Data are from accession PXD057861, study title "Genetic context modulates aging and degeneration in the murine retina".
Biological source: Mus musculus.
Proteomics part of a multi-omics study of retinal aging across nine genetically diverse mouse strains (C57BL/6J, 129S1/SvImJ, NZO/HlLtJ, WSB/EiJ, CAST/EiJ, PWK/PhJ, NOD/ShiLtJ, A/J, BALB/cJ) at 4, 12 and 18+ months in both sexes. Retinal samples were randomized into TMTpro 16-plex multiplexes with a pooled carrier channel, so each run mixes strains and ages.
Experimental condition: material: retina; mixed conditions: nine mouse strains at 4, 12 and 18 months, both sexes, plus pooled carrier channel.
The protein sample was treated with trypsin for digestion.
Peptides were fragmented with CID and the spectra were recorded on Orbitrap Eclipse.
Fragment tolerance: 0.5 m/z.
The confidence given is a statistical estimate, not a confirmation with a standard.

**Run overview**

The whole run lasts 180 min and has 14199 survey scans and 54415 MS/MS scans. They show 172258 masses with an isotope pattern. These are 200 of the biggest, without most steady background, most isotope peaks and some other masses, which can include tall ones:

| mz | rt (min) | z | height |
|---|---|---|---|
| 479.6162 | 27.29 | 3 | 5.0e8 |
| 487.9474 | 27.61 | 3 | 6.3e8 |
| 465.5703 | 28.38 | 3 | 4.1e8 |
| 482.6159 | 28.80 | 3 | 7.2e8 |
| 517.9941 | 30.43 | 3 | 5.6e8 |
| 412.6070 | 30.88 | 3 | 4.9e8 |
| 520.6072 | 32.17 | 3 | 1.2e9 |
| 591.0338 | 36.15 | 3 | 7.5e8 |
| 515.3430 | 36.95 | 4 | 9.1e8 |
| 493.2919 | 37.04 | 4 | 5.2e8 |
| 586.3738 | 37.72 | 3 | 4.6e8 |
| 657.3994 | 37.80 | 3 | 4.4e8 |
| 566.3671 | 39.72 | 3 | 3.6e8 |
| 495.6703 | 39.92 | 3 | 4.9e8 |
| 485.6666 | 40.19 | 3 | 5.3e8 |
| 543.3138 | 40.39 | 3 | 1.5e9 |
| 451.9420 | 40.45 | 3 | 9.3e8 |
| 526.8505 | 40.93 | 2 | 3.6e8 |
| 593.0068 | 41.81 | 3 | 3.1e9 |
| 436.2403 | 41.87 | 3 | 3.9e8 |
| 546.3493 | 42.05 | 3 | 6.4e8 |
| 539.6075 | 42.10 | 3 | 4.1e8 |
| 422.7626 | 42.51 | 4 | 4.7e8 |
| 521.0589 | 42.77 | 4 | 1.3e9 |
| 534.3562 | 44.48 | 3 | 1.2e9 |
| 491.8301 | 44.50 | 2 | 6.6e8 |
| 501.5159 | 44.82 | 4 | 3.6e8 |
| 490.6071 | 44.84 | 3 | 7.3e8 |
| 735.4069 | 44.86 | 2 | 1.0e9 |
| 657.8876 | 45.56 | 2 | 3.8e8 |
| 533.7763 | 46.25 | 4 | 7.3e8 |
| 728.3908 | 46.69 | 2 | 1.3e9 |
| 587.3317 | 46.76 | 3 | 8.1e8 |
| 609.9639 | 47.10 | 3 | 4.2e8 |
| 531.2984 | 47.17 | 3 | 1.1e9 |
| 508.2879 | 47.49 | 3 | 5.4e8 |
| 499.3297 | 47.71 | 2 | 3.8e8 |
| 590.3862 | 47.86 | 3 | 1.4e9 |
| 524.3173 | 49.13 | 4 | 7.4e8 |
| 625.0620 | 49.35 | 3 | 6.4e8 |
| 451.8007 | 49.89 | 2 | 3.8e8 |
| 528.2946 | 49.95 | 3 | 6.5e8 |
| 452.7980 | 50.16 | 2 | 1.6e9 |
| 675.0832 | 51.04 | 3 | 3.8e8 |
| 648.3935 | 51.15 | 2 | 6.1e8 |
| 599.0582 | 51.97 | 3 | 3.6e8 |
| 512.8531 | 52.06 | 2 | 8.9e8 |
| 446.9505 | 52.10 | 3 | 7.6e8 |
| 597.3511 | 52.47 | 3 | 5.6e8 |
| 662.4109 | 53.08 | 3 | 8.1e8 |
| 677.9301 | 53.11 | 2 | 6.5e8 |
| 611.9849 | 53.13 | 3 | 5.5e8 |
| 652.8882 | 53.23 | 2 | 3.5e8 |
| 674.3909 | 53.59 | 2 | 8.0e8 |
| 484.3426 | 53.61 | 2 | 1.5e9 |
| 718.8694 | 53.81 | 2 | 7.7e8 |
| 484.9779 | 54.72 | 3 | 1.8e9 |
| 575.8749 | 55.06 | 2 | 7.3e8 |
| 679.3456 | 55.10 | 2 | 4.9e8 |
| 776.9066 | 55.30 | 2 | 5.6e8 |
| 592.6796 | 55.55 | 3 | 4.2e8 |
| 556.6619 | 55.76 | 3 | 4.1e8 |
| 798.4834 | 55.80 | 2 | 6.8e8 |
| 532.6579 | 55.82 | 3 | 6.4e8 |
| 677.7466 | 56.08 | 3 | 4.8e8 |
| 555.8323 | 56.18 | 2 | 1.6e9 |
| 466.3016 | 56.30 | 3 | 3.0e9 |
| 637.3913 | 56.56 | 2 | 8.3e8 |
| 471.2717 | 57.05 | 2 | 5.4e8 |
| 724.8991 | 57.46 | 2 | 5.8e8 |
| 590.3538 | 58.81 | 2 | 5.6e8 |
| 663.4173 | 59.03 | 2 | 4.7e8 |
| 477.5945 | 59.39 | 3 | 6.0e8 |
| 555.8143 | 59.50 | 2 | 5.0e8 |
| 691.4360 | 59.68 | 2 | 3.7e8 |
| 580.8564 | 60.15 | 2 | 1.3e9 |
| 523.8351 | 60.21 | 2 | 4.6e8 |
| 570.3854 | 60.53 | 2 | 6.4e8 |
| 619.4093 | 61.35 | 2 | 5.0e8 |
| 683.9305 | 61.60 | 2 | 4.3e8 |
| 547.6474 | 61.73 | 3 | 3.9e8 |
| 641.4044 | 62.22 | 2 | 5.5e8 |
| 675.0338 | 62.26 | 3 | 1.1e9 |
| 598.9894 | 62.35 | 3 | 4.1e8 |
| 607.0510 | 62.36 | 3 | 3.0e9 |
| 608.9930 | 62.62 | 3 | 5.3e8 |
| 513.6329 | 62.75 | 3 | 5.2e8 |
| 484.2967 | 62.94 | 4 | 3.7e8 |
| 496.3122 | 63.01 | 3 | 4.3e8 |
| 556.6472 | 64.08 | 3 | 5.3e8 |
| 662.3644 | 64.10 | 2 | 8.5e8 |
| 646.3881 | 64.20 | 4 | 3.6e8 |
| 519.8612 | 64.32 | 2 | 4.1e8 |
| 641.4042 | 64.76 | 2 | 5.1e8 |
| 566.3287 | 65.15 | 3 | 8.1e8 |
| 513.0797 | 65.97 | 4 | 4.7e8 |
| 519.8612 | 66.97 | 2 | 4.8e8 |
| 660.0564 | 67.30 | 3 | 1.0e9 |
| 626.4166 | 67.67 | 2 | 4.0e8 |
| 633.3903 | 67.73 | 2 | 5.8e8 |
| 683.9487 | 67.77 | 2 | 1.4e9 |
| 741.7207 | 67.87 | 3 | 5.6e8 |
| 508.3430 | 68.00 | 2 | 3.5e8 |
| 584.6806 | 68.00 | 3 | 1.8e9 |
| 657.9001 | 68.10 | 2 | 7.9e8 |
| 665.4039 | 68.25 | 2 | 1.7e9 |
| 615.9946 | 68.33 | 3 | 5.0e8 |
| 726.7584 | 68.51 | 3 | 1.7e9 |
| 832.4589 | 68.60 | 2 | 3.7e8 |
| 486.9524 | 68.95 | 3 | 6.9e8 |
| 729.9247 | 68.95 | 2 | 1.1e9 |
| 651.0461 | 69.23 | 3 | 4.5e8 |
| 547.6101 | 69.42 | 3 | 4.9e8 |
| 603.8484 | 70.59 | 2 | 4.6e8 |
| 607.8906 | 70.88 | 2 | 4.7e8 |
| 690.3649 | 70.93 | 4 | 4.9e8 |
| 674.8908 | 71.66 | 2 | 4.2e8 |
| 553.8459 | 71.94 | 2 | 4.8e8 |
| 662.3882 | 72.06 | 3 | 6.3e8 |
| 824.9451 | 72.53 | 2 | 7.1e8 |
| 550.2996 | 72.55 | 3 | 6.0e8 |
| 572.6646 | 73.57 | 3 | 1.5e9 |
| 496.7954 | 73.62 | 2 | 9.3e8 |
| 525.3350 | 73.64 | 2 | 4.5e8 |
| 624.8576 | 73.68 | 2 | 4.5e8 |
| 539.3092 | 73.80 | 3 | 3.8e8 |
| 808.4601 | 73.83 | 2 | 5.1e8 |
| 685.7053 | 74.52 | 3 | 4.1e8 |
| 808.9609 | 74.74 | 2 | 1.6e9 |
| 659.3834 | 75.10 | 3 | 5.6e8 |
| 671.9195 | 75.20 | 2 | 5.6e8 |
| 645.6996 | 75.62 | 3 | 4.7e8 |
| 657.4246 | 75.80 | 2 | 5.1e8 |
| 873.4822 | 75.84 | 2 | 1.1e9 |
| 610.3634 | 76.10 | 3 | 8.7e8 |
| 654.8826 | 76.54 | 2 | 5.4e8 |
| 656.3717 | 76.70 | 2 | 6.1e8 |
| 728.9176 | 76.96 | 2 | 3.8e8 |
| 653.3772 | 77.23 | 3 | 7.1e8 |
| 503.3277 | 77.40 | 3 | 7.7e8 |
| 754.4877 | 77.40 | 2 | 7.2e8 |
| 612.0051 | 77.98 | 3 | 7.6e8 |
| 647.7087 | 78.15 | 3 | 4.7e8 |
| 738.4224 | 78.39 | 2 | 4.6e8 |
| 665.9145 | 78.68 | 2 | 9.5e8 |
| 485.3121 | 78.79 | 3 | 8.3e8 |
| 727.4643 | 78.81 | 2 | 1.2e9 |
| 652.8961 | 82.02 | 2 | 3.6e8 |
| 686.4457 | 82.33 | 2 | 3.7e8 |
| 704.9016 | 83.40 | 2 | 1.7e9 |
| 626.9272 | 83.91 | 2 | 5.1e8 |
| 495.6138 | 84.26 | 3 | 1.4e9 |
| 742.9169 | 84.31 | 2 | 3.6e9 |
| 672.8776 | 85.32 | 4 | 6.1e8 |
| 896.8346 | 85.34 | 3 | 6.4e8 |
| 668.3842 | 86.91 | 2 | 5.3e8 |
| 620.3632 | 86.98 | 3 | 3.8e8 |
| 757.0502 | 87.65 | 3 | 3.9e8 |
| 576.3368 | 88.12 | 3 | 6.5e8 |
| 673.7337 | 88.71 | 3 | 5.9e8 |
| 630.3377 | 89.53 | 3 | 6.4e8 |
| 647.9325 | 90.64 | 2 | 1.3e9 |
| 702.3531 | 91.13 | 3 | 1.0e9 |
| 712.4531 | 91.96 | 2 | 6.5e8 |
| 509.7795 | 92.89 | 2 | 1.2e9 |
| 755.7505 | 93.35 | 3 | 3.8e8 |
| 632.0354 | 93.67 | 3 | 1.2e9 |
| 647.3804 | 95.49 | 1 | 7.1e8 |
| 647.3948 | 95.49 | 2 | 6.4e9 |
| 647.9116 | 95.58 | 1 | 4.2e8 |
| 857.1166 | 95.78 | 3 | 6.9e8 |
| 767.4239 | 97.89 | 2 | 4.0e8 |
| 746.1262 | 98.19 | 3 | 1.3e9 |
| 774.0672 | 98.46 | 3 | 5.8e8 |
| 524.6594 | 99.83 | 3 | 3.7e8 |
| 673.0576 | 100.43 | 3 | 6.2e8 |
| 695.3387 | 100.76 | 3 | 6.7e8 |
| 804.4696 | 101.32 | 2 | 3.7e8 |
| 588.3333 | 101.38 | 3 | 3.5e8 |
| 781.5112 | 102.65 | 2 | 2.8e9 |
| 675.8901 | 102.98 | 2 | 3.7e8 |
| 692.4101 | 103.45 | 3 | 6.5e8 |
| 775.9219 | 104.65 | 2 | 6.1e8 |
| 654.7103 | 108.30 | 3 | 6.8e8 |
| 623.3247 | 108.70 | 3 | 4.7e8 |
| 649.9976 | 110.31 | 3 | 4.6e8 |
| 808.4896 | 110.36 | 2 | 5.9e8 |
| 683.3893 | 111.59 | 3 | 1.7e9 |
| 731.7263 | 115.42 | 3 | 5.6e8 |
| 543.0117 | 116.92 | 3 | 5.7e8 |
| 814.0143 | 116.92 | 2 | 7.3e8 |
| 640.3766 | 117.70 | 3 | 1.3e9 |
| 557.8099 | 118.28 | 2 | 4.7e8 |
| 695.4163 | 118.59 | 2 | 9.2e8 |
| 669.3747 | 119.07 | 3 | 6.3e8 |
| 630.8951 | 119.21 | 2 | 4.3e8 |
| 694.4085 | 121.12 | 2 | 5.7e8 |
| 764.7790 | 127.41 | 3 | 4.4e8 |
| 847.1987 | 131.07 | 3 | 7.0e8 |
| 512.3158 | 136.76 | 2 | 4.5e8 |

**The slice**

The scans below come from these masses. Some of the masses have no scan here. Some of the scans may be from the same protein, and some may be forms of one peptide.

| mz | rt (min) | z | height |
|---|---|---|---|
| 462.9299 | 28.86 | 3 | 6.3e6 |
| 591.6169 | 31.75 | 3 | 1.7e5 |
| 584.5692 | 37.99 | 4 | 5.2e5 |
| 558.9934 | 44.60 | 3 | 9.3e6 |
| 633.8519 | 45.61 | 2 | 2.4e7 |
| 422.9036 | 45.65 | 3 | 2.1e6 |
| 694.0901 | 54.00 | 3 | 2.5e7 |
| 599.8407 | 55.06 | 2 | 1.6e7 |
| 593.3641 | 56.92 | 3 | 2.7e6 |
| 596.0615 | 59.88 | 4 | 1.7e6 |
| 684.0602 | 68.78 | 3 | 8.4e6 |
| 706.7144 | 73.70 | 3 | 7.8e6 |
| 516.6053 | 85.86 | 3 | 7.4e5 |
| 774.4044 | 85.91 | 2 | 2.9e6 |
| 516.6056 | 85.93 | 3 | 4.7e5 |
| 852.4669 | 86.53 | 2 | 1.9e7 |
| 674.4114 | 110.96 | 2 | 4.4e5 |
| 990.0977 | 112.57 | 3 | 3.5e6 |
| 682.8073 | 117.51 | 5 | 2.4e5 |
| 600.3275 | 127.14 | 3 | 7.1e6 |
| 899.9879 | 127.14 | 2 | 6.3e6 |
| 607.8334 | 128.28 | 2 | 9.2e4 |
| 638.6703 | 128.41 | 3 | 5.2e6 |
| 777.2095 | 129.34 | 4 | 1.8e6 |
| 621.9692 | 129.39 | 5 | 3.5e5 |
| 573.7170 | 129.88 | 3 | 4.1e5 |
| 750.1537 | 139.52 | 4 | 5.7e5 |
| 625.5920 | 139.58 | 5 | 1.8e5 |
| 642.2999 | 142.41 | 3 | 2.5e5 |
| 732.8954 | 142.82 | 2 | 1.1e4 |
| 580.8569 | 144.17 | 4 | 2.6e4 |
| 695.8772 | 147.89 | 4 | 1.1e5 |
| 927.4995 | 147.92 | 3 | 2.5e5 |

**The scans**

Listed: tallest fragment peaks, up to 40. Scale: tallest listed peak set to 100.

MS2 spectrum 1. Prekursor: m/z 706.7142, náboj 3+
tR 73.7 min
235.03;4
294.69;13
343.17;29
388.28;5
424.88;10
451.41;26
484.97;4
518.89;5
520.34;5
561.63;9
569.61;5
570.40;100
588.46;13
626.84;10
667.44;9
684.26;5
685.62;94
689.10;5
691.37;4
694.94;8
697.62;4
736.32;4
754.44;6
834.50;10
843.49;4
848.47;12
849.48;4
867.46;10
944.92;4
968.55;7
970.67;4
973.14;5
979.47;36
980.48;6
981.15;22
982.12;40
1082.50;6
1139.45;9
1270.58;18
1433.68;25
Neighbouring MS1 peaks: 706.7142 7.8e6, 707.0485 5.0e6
Peptide: [TMTpro]-SQFSLTNGMYPHK[TMTpro], probability 99%
From: Large ribosomal subunit protein eL6 (Rpl6, P47911)
Identified fragments: 570.40 [b8^2 or y2-18] | 685.62 [y3] | 979.47 [y5] | 343.17 [y3^2] | 451.41 [y1] | 1433.68 [b10] | 1270.58 [b9] | 588.46 [y2] | 294.69 [y2^2] | 848.47 [y4] | 834.50 [b12^2] | 867.46 [b5] | 424.88 [y4^2] | 667.44 [b3 or y3-18] | 1139.45 [b8] | 968.55 [b6] | 980.48 [y5+i] | 1082.50 [b7] | 754.44 [b4] | 518.89 [y6^2] | 520.34 [b2] | 736.32 [b4-18]

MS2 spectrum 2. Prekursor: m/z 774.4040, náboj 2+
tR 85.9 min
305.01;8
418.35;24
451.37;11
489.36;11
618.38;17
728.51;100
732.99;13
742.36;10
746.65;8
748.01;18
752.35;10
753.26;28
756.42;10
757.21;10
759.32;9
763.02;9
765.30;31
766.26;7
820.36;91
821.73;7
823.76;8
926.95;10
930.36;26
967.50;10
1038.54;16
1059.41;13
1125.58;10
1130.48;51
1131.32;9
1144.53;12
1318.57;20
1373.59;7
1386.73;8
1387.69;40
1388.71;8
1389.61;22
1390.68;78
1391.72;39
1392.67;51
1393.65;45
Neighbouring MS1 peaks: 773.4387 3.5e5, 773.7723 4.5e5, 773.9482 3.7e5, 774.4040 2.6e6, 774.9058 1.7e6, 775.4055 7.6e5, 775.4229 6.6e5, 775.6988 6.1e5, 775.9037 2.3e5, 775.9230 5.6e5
Peptide: [TMTpro]-LAESDFASTFR, probability 99%
From: COP9 signalosome complex subunit 7a (Cops7a, Q9CZ04)
Identified fragments: 728.51 [y6] | 820.36 [b5] | 1130.48 [y10] | 765.30 [prec-18^2] | 930.36 [y8] | 418.35 [b1] | 618.38 [b3] | 1038.54 [b7] | 1059.41 [y9] | 489.36 [b2] | 1125.58 [b8] | 967.50 [b6] | 1131.32 [y10+i] | 305.01 [y2-17] | 1373.59 [b10]

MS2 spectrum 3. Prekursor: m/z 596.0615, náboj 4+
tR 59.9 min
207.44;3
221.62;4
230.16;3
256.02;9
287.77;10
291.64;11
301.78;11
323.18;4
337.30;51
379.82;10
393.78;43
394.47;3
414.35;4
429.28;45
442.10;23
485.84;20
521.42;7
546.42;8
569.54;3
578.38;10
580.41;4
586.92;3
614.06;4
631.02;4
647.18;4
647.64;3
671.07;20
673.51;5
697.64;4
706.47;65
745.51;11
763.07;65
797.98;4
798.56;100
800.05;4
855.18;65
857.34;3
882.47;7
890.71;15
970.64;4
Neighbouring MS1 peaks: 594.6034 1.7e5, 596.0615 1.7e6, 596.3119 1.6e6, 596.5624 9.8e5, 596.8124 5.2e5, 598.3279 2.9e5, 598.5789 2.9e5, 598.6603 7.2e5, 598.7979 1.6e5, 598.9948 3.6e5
Peptide: [TMTpro]-HC[Carbamidomethyl]ALALANC[Carbamidomethyl]ALHGGQTVQR, probability 99%
From: NAD(+) hydrolase SARM1 (Sarm1, Q6PDS3)
Identified fragments: 798.56 [y15^2] | 763.07 [y14^2] | 706.47 [y13^2] | 855.18 [y16^2] | 337.30 [b3^2] | 429.28 [b5^2] | 393.78 [b4^2] | 671.07 [y12^2] | 485.84 [b6^2] | 890.71 [y17^2] | 745.51 [y7] | 301.78 [b2^2] | 578.38 [b8^2] | 882.47 [y8] | 521.42 [b7^2] | 673.51 [b3] | 414.35 [a1] | 614.06 [y11^2] | 221.62 [b1^2] | 857.34 [b5]

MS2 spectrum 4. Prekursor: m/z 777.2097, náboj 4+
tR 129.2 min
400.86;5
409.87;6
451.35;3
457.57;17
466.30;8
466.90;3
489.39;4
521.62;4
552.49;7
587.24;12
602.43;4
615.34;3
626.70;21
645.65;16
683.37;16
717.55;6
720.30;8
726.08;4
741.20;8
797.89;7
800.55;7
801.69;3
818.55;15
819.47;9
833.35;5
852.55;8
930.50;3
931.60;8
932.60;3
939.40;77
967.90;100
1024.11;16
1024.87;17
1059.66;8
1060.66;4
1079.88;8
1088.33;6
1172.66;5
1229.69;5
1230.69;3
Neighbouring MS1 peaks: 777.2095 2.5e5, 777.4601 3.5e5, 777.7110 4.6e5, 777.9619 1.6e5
Peptide: [TMTpro]-ALLDTLQLGPDALTVHLIHEVTK[TMTpro], probability 99%
From: Neutral alpha-glucosidase AB (Ganab, Q8BHN3)
Identified fragments: 967.90 [y15^2] | 939.40 [y14^2] | 626.70 [y14^3] | 645.65 [y15^3] | 1024.11 [y16^2] | 683.37 [y16^3] | 818.55 [b5] | 819.47 [b5+i] | 852.55 [b21^3] | 1059.66 [b7] | 931.60 [b6] | 741.20 [y10^2] | 800.55 [b5-18] | 552.49 [y2] | 717.55 [b4] | 1088.33 [y17^2] | 1172.66 [b8] | 1229.69 [b9] | 602.43 [b3] | 489.39 [b2] | 1060.66 [b7+i] | 1230.69 [b9+i] | 932.60 [b6+i] | 801.69 [b5-18+i] | 451.35 [y1]

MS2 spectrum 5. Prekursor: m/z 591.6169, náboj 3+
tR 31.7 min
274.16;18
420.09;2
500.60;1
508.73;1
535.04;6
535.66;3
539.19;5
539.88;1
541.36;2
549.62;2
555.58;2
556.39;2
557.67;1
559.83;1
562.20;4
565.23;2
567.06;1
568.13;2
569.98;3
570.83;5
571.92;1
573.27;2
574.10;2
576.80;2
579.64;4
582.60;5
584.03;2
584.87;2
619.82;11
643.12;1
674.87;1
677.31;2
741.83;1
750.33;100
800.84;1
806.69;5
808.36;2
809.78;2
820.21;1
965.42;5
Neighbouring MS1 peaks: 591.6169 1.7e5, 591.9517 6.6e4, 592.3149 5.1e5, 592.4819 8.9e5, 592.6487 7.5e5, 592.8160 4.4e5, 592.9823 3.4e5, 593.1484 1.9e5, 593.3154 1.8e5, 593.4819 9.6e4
Peptide: [TMTpro]-DDDRYEQASDVR, probability 99%
From: TATA-box binding protein associated factor 4 (Taf4, E9QAP7)
Identified fragments: 750.33 [b10^2] | 274.16 [y2] | 619.82 [y10^2] | 562.20 [y9^2] | 677.31 [y11^2]

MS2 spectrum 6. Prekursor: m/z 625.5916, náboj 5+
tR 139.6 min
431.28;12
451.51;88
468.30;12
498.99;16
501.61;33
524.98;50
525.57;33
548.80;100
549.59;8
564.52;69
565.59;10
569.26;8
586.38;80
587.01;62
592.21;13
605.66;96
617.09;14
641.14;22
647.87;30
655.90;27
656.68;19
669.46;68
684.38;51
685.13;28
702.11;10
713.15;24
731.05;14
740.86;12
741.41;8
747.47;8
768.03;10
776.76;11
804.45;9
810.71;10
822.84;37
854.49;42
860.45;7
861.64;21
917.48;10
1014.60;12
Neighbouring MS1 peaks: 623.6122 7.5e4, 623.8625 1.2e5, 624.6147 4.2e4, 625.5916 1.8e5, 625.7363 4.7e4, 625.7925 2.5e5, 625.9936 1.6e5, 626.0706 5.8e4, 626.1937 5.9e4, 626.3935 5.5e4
Peptide: [TMTpro]-IK[TMTpro]PTALIGVAAIGGAFTEQILK[TMTpro], probability 90%
From: NADP-dependent malic enzyme (Me1, P06801)
Identified fragments: 451.51 [y1] | 564.52 [y2] | 684.38 [y10^2] | 524.98 [b4^2] | 822.84 [b11^2] | 655.90 [y9^2] | 861.64 [y14^2] | 617.09 [b6^2] | 740.86 [y11^2] | 776.76 [y12^2] | 702.11 [b8^2] | 917.48 [y5-17] | 565.59 [y2+i]

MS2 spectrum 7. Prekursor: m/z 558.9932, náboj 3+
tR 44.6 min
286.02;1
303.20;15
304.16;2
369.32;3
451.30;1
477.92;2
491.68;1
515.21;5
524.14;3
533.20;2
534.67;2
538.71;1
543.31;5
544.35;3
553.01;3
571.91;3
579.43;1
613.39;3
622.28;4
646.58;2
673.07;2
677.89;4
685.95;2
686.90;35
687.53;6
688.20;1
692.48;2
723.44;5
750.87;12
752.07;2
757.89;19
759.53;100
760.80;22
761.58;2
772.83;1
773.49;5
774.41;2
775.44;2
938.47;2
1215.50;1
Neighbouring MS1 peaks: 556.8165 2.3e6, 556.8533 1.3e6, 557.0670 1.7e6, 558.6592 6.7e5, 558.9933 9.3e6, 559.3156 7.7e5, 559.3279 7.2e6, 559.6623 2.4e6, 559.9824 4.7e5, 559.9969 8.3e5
Peptide: [TMTpro]-K[TMTpro]YEITEQR, probability 99%
From: Large ribosomal subunit protein eL6 (Rpl6, P47911)
Identified fragments: 686.90 [b6^2] | 303.20 [y2] | 750.87 [b7^2] | 677.89 [b6-18^2] | 622.28 [b5^2] | 369.32 [b1^2] | 571.91 [b4^2] | 613.39 [b5-18^2] | 553.01 [prec-18^3] | 646.58 [y5] | 938.47 [y7]

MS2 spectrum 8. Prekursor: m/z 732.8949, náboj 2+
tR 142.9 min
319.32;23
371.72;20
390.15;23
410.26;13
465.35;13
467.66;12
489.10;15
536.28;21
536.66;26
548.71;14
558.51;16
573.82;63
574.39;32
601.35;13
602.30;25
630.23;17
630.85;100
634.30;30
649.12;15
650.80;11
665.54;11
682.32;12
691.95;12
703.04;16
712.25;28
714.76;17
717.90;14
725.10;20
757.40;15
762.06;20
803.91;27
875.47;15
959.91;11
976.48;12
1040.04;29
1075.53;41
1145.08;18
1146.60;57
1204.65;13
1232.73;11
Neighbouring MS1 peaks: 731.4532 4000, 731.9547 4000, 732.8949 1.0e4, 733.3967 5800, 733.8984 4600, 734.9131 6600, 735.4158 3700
Peptide: [TMTpro]-VDAILC[Carbamidomethyl]VAGGW, probability 99%
From: Dihydropteridine reductase (Qdpr, Q8BVI4)
Identified fragments: 1146.60 [b8] | 1075.53 [b7] | 390.15 [y4] | 319.32 [y3] | 762.06 [y7] | 875.47 [y8] | 489.10 [y5] | 649.12 [y6] | 976.48 [b6]

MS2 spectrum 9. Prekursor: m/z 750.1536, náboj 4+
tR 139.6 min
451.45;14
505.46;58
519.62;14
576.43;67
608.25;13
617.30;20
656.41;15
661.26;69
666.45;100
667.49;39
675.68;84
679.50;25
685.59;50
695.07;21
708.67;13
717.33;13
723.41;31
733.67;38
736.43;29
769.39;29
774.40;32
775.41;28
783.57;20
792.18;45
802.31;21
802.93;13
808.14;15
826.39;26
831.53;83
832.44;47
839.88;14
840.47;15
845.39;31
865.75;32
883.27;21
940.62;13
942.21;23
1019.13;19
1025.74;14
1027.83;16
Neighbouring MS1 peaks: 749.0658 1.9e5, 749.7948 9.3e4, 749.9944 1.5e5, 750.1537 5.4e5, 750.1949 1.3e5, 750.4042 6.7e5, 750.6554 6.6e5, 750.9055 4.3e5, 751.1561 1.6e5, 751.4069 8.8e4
Peptide: [TMTpro]-TLFPGQGNNSYVFPGVALGVVAC[Carbamidomethyl]GLR, probability 90%
From: NADP-dependent malic enzyme (Me1, P06801)
Identified fragments: 666.45 [b3] | 675.68 [y6] | 831.53 [y8] | 576.43 [y5] | 505.46 [y4] | 832.44 [y8+i] | 667.49 [b3+i] | 774.40 [y7] | 865.75 [b13^2] | 883.27 [y17^2] | 1027.83 [b17^2] | 1025.74 [y20^2] | 519.62 [b2] | 839.88 [y16^2] | 708.67 [y14^2]

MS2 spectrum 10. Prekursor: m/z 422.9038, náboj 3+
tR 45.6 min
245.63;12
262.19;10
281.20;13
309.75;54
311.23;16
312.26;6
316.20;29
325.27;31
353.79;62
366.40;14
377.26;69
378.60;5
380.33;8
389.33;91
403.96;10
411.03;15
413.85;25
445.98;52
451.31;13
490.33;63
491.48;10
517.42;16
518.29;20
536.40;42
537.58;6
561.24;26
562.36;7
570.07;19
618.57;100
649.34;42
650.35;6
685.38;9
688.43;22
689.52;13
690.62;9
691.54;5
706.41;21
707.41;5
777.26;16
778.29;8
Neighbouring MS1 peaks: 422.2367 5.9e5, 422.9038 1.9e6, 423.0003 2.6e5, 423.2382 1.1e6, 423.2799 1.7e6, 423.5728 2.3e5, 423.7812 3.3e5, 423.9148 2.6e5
Peptide: [TMTpro]-GSSIGAIDSR, probability 99%
From: Citrate synthase, mitochondrial (Cs, Q9CZU6)
Identified fragments: 618.57 [y6] | 389.33 [b6^2] | 377.26 [y3] | 490.33 [y4] | 353.79 [b5^2] | 309.75 [y6^2] | 445.98 [b7^2] | 536.40 [b3] | 649.34 [b4] | 561.24 [y5] | 688.43 [b5-18] | 706.41 [b5] | 518.29 [b3-18] | 366.40 [y7^2] | 689.52 [b5-18+i] | 281.20 [y5^2] | 245.63 [y4^2] | 262.19 [y2] | 491.48 [y4+i] | 380.33 [b6-18^2] | 562.36 [y5+i] | 650.35 [b4+i] | 537.58 [b3+i] | 707.41 [b5+i]

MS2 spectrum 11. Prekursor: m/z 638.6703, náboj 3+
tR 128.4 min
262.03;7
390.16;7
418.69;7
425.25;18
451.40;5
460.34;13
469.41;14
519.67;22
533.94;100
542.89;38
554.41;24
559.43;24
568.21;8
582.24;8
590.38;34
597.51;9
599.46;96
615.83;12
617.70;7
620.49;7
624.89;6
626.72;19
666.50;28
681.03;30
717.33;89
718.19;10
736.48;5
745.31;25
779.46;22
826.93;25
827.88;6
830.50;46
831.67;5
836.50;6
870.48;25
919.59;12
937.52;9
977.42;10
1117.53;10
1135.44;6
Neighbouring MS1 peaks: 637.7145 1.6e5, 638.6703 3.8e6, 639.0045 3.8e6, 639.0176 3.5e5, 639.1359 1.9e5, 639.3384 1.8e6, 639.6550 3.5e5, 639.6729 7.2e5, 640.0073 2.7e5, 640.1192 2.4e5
Peptide: [TMTpro]-DVFLGTFLYEYSR, probability 99%
From: Albumin (Alb, P07724)
Identified fragments: 533.94 [b7-18^2] | 599.46 [b8^2] | 717.33 [y5] | 830.50 [y6] | 542.89 [b7^2] | 590.38 [b8-18^2] | 681.03 [b9^2] | 666.50 [b3] | 826.93 [b11^2] | 745.31 [b10^2] | 870.48 [b12^2] | 554.41 [y4] | 559.43 [y9-18^2] | 779.46 [b4] | 425.25 [y3] | 469.41 [b6^2] | 460.34 [b6-18^2] | 615.83 [y10-18^2] | 919.59 [b6-18] | 977.42 [y7] | 718.19 [y5+i] | 937.52 [b6] | 568.21 [y9^2] | 262.03 [y2] | 836.50 [b5] | 624.89 [y10^2] | 1135.44 [y9] | 736.48 [b10-18^2] | 831.67 [y6+i]

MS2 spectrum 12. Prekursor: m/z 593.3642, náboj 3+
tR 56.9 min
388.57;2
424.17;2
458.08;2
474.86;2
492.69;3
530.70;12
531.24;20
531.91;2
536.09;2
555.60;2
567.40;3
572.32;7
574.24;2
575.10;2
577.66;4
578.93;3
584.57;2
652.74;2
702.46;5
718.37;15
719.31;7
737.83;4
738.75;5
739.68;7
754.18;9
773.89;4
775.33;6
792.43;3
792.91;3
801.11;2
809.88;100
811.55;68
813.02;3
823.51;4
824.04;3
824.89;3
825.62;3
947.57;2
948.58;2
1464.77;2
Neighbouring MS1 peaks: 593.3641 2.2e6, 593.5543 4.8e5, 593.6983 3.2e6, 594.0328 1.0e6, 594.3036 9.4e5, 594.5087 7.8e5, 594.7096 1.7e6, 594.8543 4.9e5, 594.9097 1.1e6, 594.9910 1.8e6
Peptide: [TMTpro]-AVQDITAAK[TMTpro]PR, probability 90%
From: Filensin (Bfsp1, A2AMT1)
Identified fragments: 531.24 [y7^2] | 718.37 [b4] | 754.18 [b9^2] | 719.31 [b4+i] | 775.33 [y4] | 947.57 [y6]

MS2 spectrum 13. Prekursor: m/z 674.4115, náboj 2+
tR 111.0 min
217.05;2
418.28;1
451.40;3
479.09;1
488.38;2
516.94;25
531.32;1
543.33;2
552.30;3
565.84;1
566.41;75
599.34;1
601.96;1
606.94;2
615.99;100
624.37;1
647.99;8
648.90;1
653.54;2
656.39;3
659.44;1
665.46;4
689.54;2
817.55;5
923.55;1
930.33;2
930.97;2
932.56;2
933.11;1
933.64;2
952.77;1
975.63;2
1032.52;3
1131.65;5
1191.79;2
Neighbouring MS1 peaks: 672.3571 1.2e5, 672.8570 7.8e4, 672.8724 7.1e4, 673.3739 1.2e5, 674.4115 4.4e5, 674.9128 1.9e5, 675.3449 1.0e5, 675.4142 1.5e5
Peptide: [TMTpro]-ISALQSAGVVV, probability 90%
From: Succinate--CoA ligase [ADP/GDP-forming] subunit alpha, mitochondrial (Suclg1, Q9WUM5)
Identified fragments: 516.94 [b8^2] | 1131.65 [b9] | 817.55 [b5] | 665.46 [prec-18^2] | 1032.52 [b8] | 975.63 [b7] | 689.54 [b4]

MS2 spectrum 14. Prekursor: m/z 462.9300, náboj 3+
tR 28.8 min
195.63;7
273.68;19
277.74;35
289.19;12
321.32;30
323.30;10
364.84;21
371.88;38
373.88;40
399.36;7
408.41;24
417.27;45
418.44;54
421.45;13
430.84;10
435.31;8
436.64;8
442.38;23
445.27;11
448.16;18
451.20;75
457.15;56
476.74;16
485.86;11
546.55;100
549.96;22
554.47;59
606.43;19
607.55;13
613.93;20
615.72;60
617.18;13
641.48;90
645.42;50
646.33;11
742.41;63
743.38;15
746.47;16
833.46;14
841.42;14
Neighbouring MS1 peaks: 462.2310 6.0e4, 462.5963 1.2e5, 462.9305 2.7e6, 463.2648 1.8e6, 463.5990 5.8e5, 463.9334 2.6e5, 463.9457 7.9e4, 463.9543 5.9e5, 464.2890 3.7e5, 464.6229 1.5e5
Peptide: [TMTpro]-LGRDSEIHR, probability 80%
From: Polycystin-2 (Pkd2, O35245), if the peptide is right
Identified fragments: 641.48 [y5] | 554.47 [y4] | 418.44 [b1] | 417.27 [b5^2] | 373.88 [b4^2] | 277.74 [y4^2] | 321.32 [y5^2] | 408.41 [b5-18^2 or y3-17] | 364.84 [b4-18^2] | 746.47 [b4] | 833.46 [b5]

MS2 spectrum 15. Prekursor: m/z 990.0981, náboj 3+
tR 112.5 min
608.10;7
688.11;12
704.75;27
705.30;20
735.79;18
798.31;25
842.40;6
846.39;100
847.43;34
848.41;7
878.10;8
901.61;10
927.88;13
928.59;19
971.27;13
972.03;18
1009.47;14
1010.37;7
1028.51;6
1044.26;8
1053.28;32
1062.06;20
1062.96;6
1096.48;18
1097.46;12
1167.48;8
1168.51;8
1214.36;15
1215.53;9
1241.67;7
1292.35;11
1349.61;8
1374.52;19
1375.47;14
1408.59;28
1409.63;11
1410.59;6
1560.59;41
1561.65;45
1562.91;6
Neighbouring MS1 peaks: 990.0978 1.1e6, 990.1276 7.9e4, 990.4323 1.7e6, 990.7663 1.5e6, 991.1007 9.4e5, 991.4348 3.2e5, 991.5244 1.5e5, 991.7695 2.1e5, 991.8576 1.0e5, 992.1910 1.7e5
Peptide: [TMTpro]-DGSDYEGWC[Carbamidomethyl]WPGSASYPDFTNPR, probability 90%
From: Neutral alpha-glucosidase AB (Ganab, Q8BHN3)
Identified fragments: 846.39 [y7] | 1561.65 [b10+i] | 1560.59 [b10] | 847.43 [y7+i] | 1053.28 [b16-18^2] | 1408.59 [y13] | 704.75 [y13^2] | 798.31 [y14^2] | 1062.06 [b16^2] | 1374.52 [b9] | 1096.48 [y9] | 1214.36 [b8] | 1375.47 [b9+i] | 1009.47 [y8] | 927.88 [b14-18^2] | 1097.46 [y9+i] | 1409.63 [y13+i] | 1292.35 [b20^2] | 901.61 [b13^2] | 1215.53 [b8+i] | 1167.48 [y10] | 878.10 [y15^2] | 1241.67 [b19^2] | 1028.51 [b7] | 842.40 [b5]

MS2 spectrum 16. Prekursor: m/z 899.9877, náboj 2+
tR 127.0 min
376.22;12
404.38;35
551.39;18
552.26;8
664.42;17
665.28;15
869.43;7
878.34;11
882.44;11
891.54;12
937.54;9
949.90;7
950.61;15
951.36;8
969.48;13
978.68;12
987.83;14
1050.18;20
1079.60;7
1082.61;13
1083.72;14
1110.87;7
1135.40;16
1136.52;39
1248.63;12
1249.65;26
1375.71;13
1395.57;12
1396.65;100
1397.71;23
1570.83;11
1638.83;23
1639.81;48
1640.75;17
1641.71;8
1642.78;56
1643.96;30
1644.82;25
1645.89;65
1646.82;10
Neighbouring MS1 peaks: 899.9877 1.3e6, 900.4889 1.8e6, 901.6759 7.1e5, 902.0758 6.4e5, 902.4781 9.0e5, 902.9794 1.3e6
Compared with scan 11, this peptide measures about 115.03 Da lighter. The peaks in common include scan 11's y9. Moved by the same mass: that scan's b3 to 551.39 (b2 here), b4 to 664.42 (b3 here).
Peptide: [TMTpro]-VFLGTFLYEYSR, probability 85%
From: Albumin (Alb, P07724)
Identified fragments: 404.38 [b1] | 551.39 [b2] | 664.42 [b3] | 1135.40 [y9] | 1082.61 [b7] | 969.48 [b6] | 1395.57 [y11] | 376.22 [a1] | 1248.63 [y10] | 552.26 [b2+i]

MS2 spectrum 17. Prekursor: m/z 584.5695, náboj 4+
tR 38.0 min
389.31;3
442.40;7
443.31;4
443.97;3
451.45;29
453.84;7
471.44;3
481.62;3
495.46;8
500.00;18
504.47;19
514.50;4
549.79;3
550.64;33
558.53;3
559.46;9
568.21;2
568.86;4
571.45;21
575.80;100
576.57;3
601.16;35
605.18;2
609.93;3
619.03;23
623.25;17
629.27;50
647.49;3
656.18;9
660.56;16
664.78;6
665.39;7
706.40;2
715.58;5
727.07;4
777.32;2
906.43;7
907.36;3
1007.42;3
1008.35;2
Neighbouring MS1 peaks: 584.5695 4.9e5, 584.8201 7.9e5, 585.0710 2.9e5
Peptide: [TMTpro]-DNAGDETQTTDK[TMTpro]K[TMTpro], probability 99%
From: Podoplanin (Pdpn, Q62011)
Identified fragments: 601.16 [y5^2] | 550.64 [y4^2] | 451.45 [y1] | 619.03 [b9^2] | 504.47 [b7^2] | 500.00 [y3^2] | 660.56 [b10-18^2] | 656.18 [y6-18^2] | 559.46 [b8-18^2] | 906.43 [b6] | 453.84 [b6^2] | 715.58 [y7^2] | 727.07 [b11^2] | 907.36 [b6+i] | 1007.42 [b7] | 777.32 [b5] | 605.18 [b3]

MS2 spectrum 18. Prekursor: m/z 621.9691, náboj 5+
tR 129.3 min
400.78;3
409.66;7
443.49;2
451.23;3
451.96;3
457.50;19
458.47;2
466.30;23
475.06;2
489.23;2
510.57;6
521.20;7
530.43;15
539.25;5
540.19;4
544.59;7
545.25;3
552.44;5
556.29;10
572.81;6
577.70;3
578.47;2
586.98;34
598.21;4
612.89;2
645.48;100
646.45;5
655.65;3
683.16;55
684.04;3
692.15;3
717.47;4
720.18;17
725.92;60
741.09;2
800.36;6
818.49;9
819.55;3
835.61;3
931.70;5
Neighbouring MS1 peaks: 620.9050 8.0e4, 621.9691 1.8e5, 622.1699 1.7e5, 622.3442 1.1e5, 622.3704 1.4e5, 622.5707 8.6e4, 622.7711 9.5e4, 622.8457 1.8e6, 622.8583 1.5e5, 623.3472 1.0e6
The same neutral mass as scan 4, in a different charge state and at about the same time. Recurring here: scan 4's b2, b4, b5, b6, y1, y2, y15^3 and y16^3.
Peptide: [TMTpro]-ALLDTLQLGPDALTVHLIHEVTK[TMTpro], probability 99%
From: Neutral alpha-glucosidase AB (Ganab, Q8BHN3)
Identified fragments: 645.48 [y15^3] | 725.92 [y17^3] | 683.16 [y16^3] | 586.98 [b8^2] | 466.30 [b6^2] | 720.18 [y17-18^3 or y17-17^3] | 530.43 [b7^2] | 818.49 [b5] | 931.70 [b6] | 552.44 [y2] | 717.47 [b4] | 451.23 [y1] | 819.55 [b5+i] | 489.23 [b2]

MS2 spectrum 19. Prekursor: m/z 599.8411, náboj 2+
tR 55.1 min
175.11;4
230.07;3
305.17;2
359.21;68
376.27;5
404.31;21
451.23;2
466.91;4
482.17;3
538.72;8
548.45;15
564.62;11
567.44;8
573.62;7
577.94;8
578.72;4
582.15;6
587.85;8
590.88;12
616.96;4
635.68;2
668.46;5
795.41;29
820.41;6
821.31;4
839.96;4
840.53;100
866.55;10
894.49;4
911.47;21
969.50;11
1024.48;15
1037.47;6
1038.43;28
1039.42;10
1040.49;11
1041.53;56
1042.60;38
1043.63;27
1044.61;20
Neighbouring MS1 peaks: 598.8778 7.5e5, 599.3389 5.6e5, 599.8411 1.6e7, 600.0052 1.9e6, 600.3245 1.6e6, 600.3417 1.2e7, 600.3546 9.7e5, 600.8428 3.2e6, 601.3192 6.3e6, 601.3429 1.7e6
Peptide: [TMTpro]-VYTGDALR, probability 99%
From: Proteasome subunit beta type-1 (Psmb1, O09061)
Identified fragments: 840.53 [b5] | 359.21 [y3] | 795.41 [y7] | 404.31 [b1] | 911.47 [b6] | 1024.48 [b7] | 590.88 [prec-18^2] | 567.44 [b2] | 376.27 [a1] | 668.46 [b3] | 175.11 [y1] | 894.49 [b6-17]

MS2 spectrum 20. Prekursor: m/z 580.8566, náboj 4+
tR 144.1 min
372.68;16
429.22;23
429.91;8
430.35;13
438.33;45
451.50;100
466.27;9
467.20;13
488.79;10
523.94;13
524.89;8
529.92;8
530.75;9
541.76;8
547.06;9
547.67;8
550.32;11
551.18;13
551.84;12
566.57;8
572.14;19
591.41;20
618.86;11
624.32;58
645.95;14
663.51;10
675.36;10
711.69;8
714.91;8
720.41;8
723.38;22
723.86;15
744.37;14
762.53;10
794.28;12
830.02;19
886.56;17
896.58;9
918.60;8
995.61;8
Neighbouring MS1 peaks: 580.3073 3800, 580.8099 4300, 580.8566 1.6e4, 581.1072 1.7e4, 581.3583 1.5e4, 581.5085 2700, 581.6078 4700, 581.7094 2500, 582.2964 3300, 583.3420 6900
Peptide: [TMTpro]-LQESLGQSAAIIAALVK[TMTpro], probability 99%
From: D-ribitol-5-phosphate cytidylyltransferase (Crppa, Q5RJG7)
Identified fragments: 451.50 [y1] | 438.33 [b5^2] | 723.38 [y12^2] | 744.37 [b4-18] | 551.84 [y8^2] | 794.28 [b13^2] | 550.32 [y2] | 762.53 [b4] | 663.51 [y3] | 675.36 [b3] | 918.60 [y6]

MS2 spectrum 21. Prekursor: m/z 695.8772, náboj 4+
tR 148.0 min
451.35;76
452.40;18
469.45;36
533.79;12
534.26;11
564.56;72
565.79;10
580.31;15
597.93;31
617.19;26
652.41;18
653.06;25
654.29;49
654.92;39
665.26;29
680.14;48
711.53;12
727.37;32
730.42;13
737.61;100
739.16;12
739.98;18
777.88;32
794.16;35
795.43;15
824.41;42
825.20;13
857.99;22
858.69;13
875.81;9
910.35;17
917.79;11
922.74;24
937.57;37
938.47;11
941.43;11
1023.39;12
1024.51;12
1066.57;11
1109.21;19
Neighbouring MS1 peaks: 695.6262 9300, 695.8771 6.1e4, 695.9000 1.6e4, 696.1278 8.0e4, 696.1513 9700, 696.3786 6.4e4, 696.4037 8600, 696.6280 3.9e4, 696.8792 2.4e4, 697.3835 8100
Peptide: [TMTpro]-MGMSIIEQLDPVSFSNYLK[TMTpro], probability 99%
From: Protein MEMO1 (Memo1, Q91VH6)
Identified fragments: 737.61 [y10^2] | 451.35 [y1] | 564.56 [y2] | 654.29 [b9^2] | 680.14 [y9^2] | 824.41 [b5] | 937.57 [b6] | 469.45 [b6^2] | 794.16 [y11^2] | 727.37 [y3] | 922.74 [y13^2] | 857.99 [y12^2] | 1109.21 [b17^2] | 452.40 [y1+i] | 711.53 [b4] | 938.47 [b6+i] | 1066.57 [b7]

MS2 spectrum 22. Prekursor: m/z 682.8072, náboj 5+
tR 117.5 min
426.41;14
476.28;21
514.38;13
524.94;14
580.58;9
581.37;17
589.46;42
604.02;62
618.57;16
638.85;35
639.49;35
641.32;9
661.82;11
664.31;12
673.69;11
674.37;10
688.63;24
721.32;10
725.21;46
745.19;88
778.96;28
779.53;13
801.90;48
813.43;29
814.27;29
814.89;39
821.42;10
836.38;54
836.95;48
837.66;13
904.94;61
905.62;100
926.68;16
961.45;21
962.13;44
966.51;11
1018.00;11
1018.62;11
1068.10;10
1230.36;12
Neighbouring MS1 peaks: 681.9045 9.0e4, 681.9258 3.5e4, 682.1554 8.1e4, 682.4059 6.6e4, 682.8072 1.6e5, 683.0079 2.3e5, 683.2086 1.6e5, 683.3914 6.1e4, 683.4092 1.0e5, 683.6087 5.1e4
Peptide: [TMTpro]-LTK[TMTpro]PEVVIIHDAVRPFVEEDILLR, probability 90%
From: D-ribitol-5-phosphate cytidylyltransferase (Crppa, Q5RJG7)
Identified fragments: 745.19 [b8^2 or y19^3] | 604.02 [y15^3] | 904.94 [y15^2] | 836.38 [y14^2] | 801.90 [b9^2] | 589.46 [b5^2] | 638.85 [b6^2] | 778.96 [y13^2] | 688.63 [b7^2] | 476.28 [b3^2] | 961.45 [y16^2] | 524.94 [b4^2] | 514.38 [y4] | 1230.36 [y21^2] | 1018.00 [y17^2] | 966.51 [b20^3] | 1068.10 [y18^2]

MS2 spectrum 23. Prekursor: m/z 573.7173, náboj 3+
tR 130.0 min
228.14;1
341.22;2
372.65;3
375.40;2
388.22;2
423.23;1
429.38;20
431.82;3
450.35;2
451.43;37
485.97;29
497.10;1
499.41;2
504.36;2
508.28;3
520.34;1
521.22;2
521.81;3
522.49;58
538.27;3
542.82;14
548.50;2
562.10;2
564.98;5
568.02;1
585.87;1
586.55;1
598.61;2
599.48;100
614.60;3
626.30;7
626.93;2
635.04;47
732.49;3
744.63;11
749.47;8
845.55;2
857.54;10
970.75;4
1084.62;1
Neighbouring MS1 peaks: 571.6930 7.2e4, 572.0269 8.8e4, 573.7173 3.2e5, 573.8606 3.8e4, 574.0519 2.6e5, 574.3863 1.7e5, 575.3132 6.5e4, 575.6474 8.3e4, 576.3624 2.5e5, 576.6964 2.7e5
Peptide: [TMTpro]-IGLGVILNLAK[TMTpro], probability 99%
From: NAD(+) hydrolase SARM1 (Sarm1, Q6PDS3)
Identified fragments: 599.48 [b9^2] | 522.49 [y2] | 635.04 [b10^2] | 451.43 [y1] | 485.97 [b7^2] | 429.38 [b6^2] | 542.82 [b8^2] | 744.63 [b5] | 857.54 [b6] | 749.47 [y4] | 970.75 [b7] | 431.82 [y5^2] | 538.27 [y7^2] | 732.49 [y4-17] | 845.55 [y5-17]

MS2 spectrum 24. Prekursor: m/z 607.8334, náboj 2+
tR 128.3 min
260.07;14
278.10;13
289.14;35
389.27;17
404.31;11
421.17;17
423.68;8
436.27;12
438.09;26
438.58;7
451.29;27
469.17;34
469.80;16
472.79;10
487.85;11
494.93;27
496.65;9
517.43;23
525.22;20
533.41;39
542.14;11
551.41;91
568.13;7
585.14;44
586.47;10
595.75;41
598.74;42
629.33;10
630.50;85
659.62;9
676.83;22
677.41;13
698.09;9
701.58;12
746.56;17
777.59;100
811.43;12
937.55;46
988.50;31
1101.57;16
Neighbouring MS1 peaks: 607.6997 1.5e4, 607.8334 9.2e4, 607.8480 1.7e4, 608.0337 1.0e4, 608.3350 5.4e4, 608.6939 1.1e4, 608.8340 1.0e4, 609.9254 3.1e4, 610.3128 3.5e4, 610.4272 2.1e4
Peptide: [TMTpro]-VLLFC[Carbamidomethyl]QM, probability 99%
From: SWI/SNF-related matrix-associated actin-dependent regulator of chromatin subfamily A member 2 (Smarca2, Q6DIC0) (or a close relative)
Identified fragments: 777.59 [b4] | 630.50 [b3] | 937.55 [b5] | 585.14 [y4] | 598.74 [prec-18^2] | 438.09 [y3] | 517.43 [b2] | 421.17 [y3-17] | 260.07 [y2-18] | 278.10 [y2] | 811.43 [y6] | 404.31 [b1] | 698.09 [y5] | 568.13 [y4-17]

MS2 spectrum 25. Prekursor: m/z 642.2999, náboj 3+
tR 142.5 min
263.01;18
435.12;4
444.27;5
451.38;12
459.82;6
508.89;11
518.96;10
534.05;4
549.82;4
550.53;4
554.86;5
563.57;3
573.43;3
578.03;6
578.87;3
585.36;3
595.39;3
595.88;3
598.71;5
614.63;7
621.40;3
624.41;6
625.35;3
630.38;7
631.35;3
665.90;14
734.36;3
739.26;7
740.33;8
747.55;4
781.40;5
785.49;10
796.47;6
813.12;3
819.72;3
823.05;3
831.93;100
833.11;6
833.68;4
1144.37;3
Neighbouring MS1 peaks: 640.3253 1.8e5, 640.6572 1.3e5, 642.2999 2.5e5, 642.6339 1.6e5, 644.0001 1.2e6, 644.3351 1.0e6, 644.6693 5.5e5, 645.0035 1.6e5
Peptide: [TMTpro]-SC[Carbamidomethyl]STFEQWFNAPF, probability 90%
From: SWI/SNF-related matrix-associated actin-dependent regulator of chromatin subfamily A member 2 (Smarca2, Q6DIC0) (or a close relative)
Identified fragments: 831.93 [b11^2] | 263.01 [y2] | 665.90 [b8^2] | 508.89 [b6^2] | 740.33 [b4] | 796.47 [b10^2] | 781.40 [y6] | 595.39 [y5] | 1144.37 [b7]

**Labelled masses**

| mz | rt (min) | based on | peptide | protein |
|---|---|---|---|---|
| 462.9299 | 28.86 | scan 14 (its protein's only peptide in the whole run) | [TMTpro]-LGRDSEIHR (uncertain) | Pkd2, if the peptide is right (rests on one peptide) |
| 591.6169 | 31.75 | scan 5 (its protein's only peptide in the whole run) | [TMTpro]-DDDRYEQASDVR | Taf4 (rests on one peptide) |
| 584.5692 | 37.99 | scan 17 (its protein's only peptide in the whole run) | [TMTpro]-DNAGDETQTTDK[TMTpro]K[TMTpro] | Pdpn (rests on one peptide) |
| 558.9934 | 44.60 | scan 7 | [TMTpro]-K[TMTpro]YEITEQR | Rpl6 |
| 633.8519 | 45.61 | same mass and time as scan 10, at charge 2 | [TMTpro]-GSSIGAIDSR | Cs |
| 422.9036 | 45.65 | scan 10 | [TMTpro]-GSSIGAIDSR | Cs |
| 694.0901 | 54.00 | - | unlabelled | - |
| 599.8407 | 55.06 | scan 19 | [TMTpro]-VYTGDALR | Psmb1 |
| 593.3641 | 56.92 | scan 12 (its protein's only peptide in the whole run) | [TMTpro]-AVQDITAAK[TMTpro]PR | Bfsp1 (rests on one peptide) |
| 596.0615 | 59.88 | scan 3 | [TMTpro]-HC[Carbamidomethyl]ALALANC[Carbamidomethyl]ALHGGQTVQR | Sarm1 |
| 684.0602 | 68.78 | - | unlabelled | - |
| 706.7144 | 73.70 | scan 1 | [TMTpro]-SQFSLTNGMYPHK[TMTpro] | Rpl6 |
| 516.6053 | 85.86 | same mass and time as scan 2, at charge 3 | [TMTpro]-LAESDFASTFR | Cops7a |
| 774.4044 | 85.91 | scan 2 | [TMTpro]-LAESDFASTFR | Cops7a |
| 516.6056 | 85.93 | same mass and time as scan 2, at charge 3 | [TMTpro]-LAESDFASTFR | Cops7a |
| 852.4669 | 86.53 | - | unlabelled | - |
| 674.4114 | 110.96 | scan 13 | [TMTpro]-ISALQSAGVVV | Suclg1 |
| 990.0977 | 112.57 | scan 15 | [TMTpro]-DGSDYEGWC[Carbamidomethyl]WPGSASYPDFTNPR | Ganab |
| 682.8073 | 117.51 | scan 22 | [TMTpro]-LTK[TMTpro]PEVVIIHDAVRPFVEEDILLR | Crppa |
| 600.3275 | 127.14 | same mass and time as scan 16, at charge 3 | [TMTpro]-VFLGTFLYEYSR | Alb |
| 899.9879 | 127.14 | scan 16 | [TMTpro]-VFLGTFLYEYSR | Alb |
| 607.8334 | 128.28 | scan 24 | [TMTpro]-VLLFC[Carbamidomethyl]QM | Smarca2 (or a close relative) |
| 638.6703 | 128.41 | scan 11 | [TMTpro]-DVFLGTFLYEYSR | Alb |
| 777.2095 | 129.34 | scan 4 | [TMTpro]-ALLDTLQLGPDALTVHLIHEVTK[TMTpro] | Ganab |
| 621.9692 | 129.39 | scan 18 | [TMTpro]-ALLDTLQLGPDALTVHLIHEVTK[TMTpro] | Ganab |
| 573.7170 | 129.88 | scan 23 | [TMTpro]-IGLGVILNLAK[TMTpro] | Sarm1 |
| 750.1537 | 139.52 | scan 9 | [TMTpro]-TLFPGQGNNSYVFPGVALGVVAC[Carbamidomethyl]GLR | Me1 |
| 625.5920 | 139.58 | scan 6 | [TMTpro]-IK[TMTpro]PTALIGVAAIGGAFTEQILK[TMTpro] | Me1 |
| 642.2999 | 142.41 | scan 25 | [TMTpro]-SC[Carbamidomethyl]STFEQWFNAPF | Smarca2 (or a close relative) |
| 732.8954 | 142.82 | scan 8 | [TMTpro]-VDAILC[Carbamidomethyl]VAGGW | Qdpr |
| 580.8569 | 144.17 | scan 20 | [TMTpro]-LQESLGQSAAIIAALVK[TMTpro] | Crppa |
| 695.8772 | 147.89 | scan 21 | [TMTpro]-MGMSIIEQLDPVSFSNYLK[TMTpro] | Memo1 |
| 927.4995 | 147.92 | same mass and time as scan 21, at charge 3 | [TMTpro]-MGMSIIEQLDPVSFSNYLK[TMTpro] | Memo1 |

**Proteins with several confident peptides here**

- Scans 1 and 7: 2 peptides of Large ribosomal subunit protein eL6 (Rpl6, P47911). These scans cover residues 247-254 and 281-293 of its 296 residues.
- Scans 3 and 23: 2 peptides of NAD(+) hydrolase SARM1 (Sarm1, Q6PDS3). These scans cover residues 163-173 and 225-243 of its 724 residues.
- Scans 4, 15 and 18: 2 peptides of Neutral alpha-glucosidase AB (Ganab, Q8BHN3). These scans cover residues 62-84 and 494-516 of its 944 residues.
- Scans 6 and 9: 2 peptides of NADP-dependent malic enzyme (Me1, P06801). These scans cover residues 371-392 and 446-471 of its 572 residues.
- Scans 11 and 16: 2 peptides of Albumin (Alb, P07724). These scans cover residues 348-360 of its 608 residues.
- Scans 20 and 22: 2 peptides of D-ribitol-5-phosphate cytidylyltransferase (Crppa, Q5RJG7). These scans cover residues 144-167 and 418-434 of its 447 residues.
- Scans 24 and 25: 2 peptides of SWI/SNF-related matrix-associated actin-dependent regulator of chromatin subfamily A member 2 (Smarca2, Q6DIC0). These scans cover residues 910-922 and 1074-1080 of its 1577 residues. Each could also come from a close relative.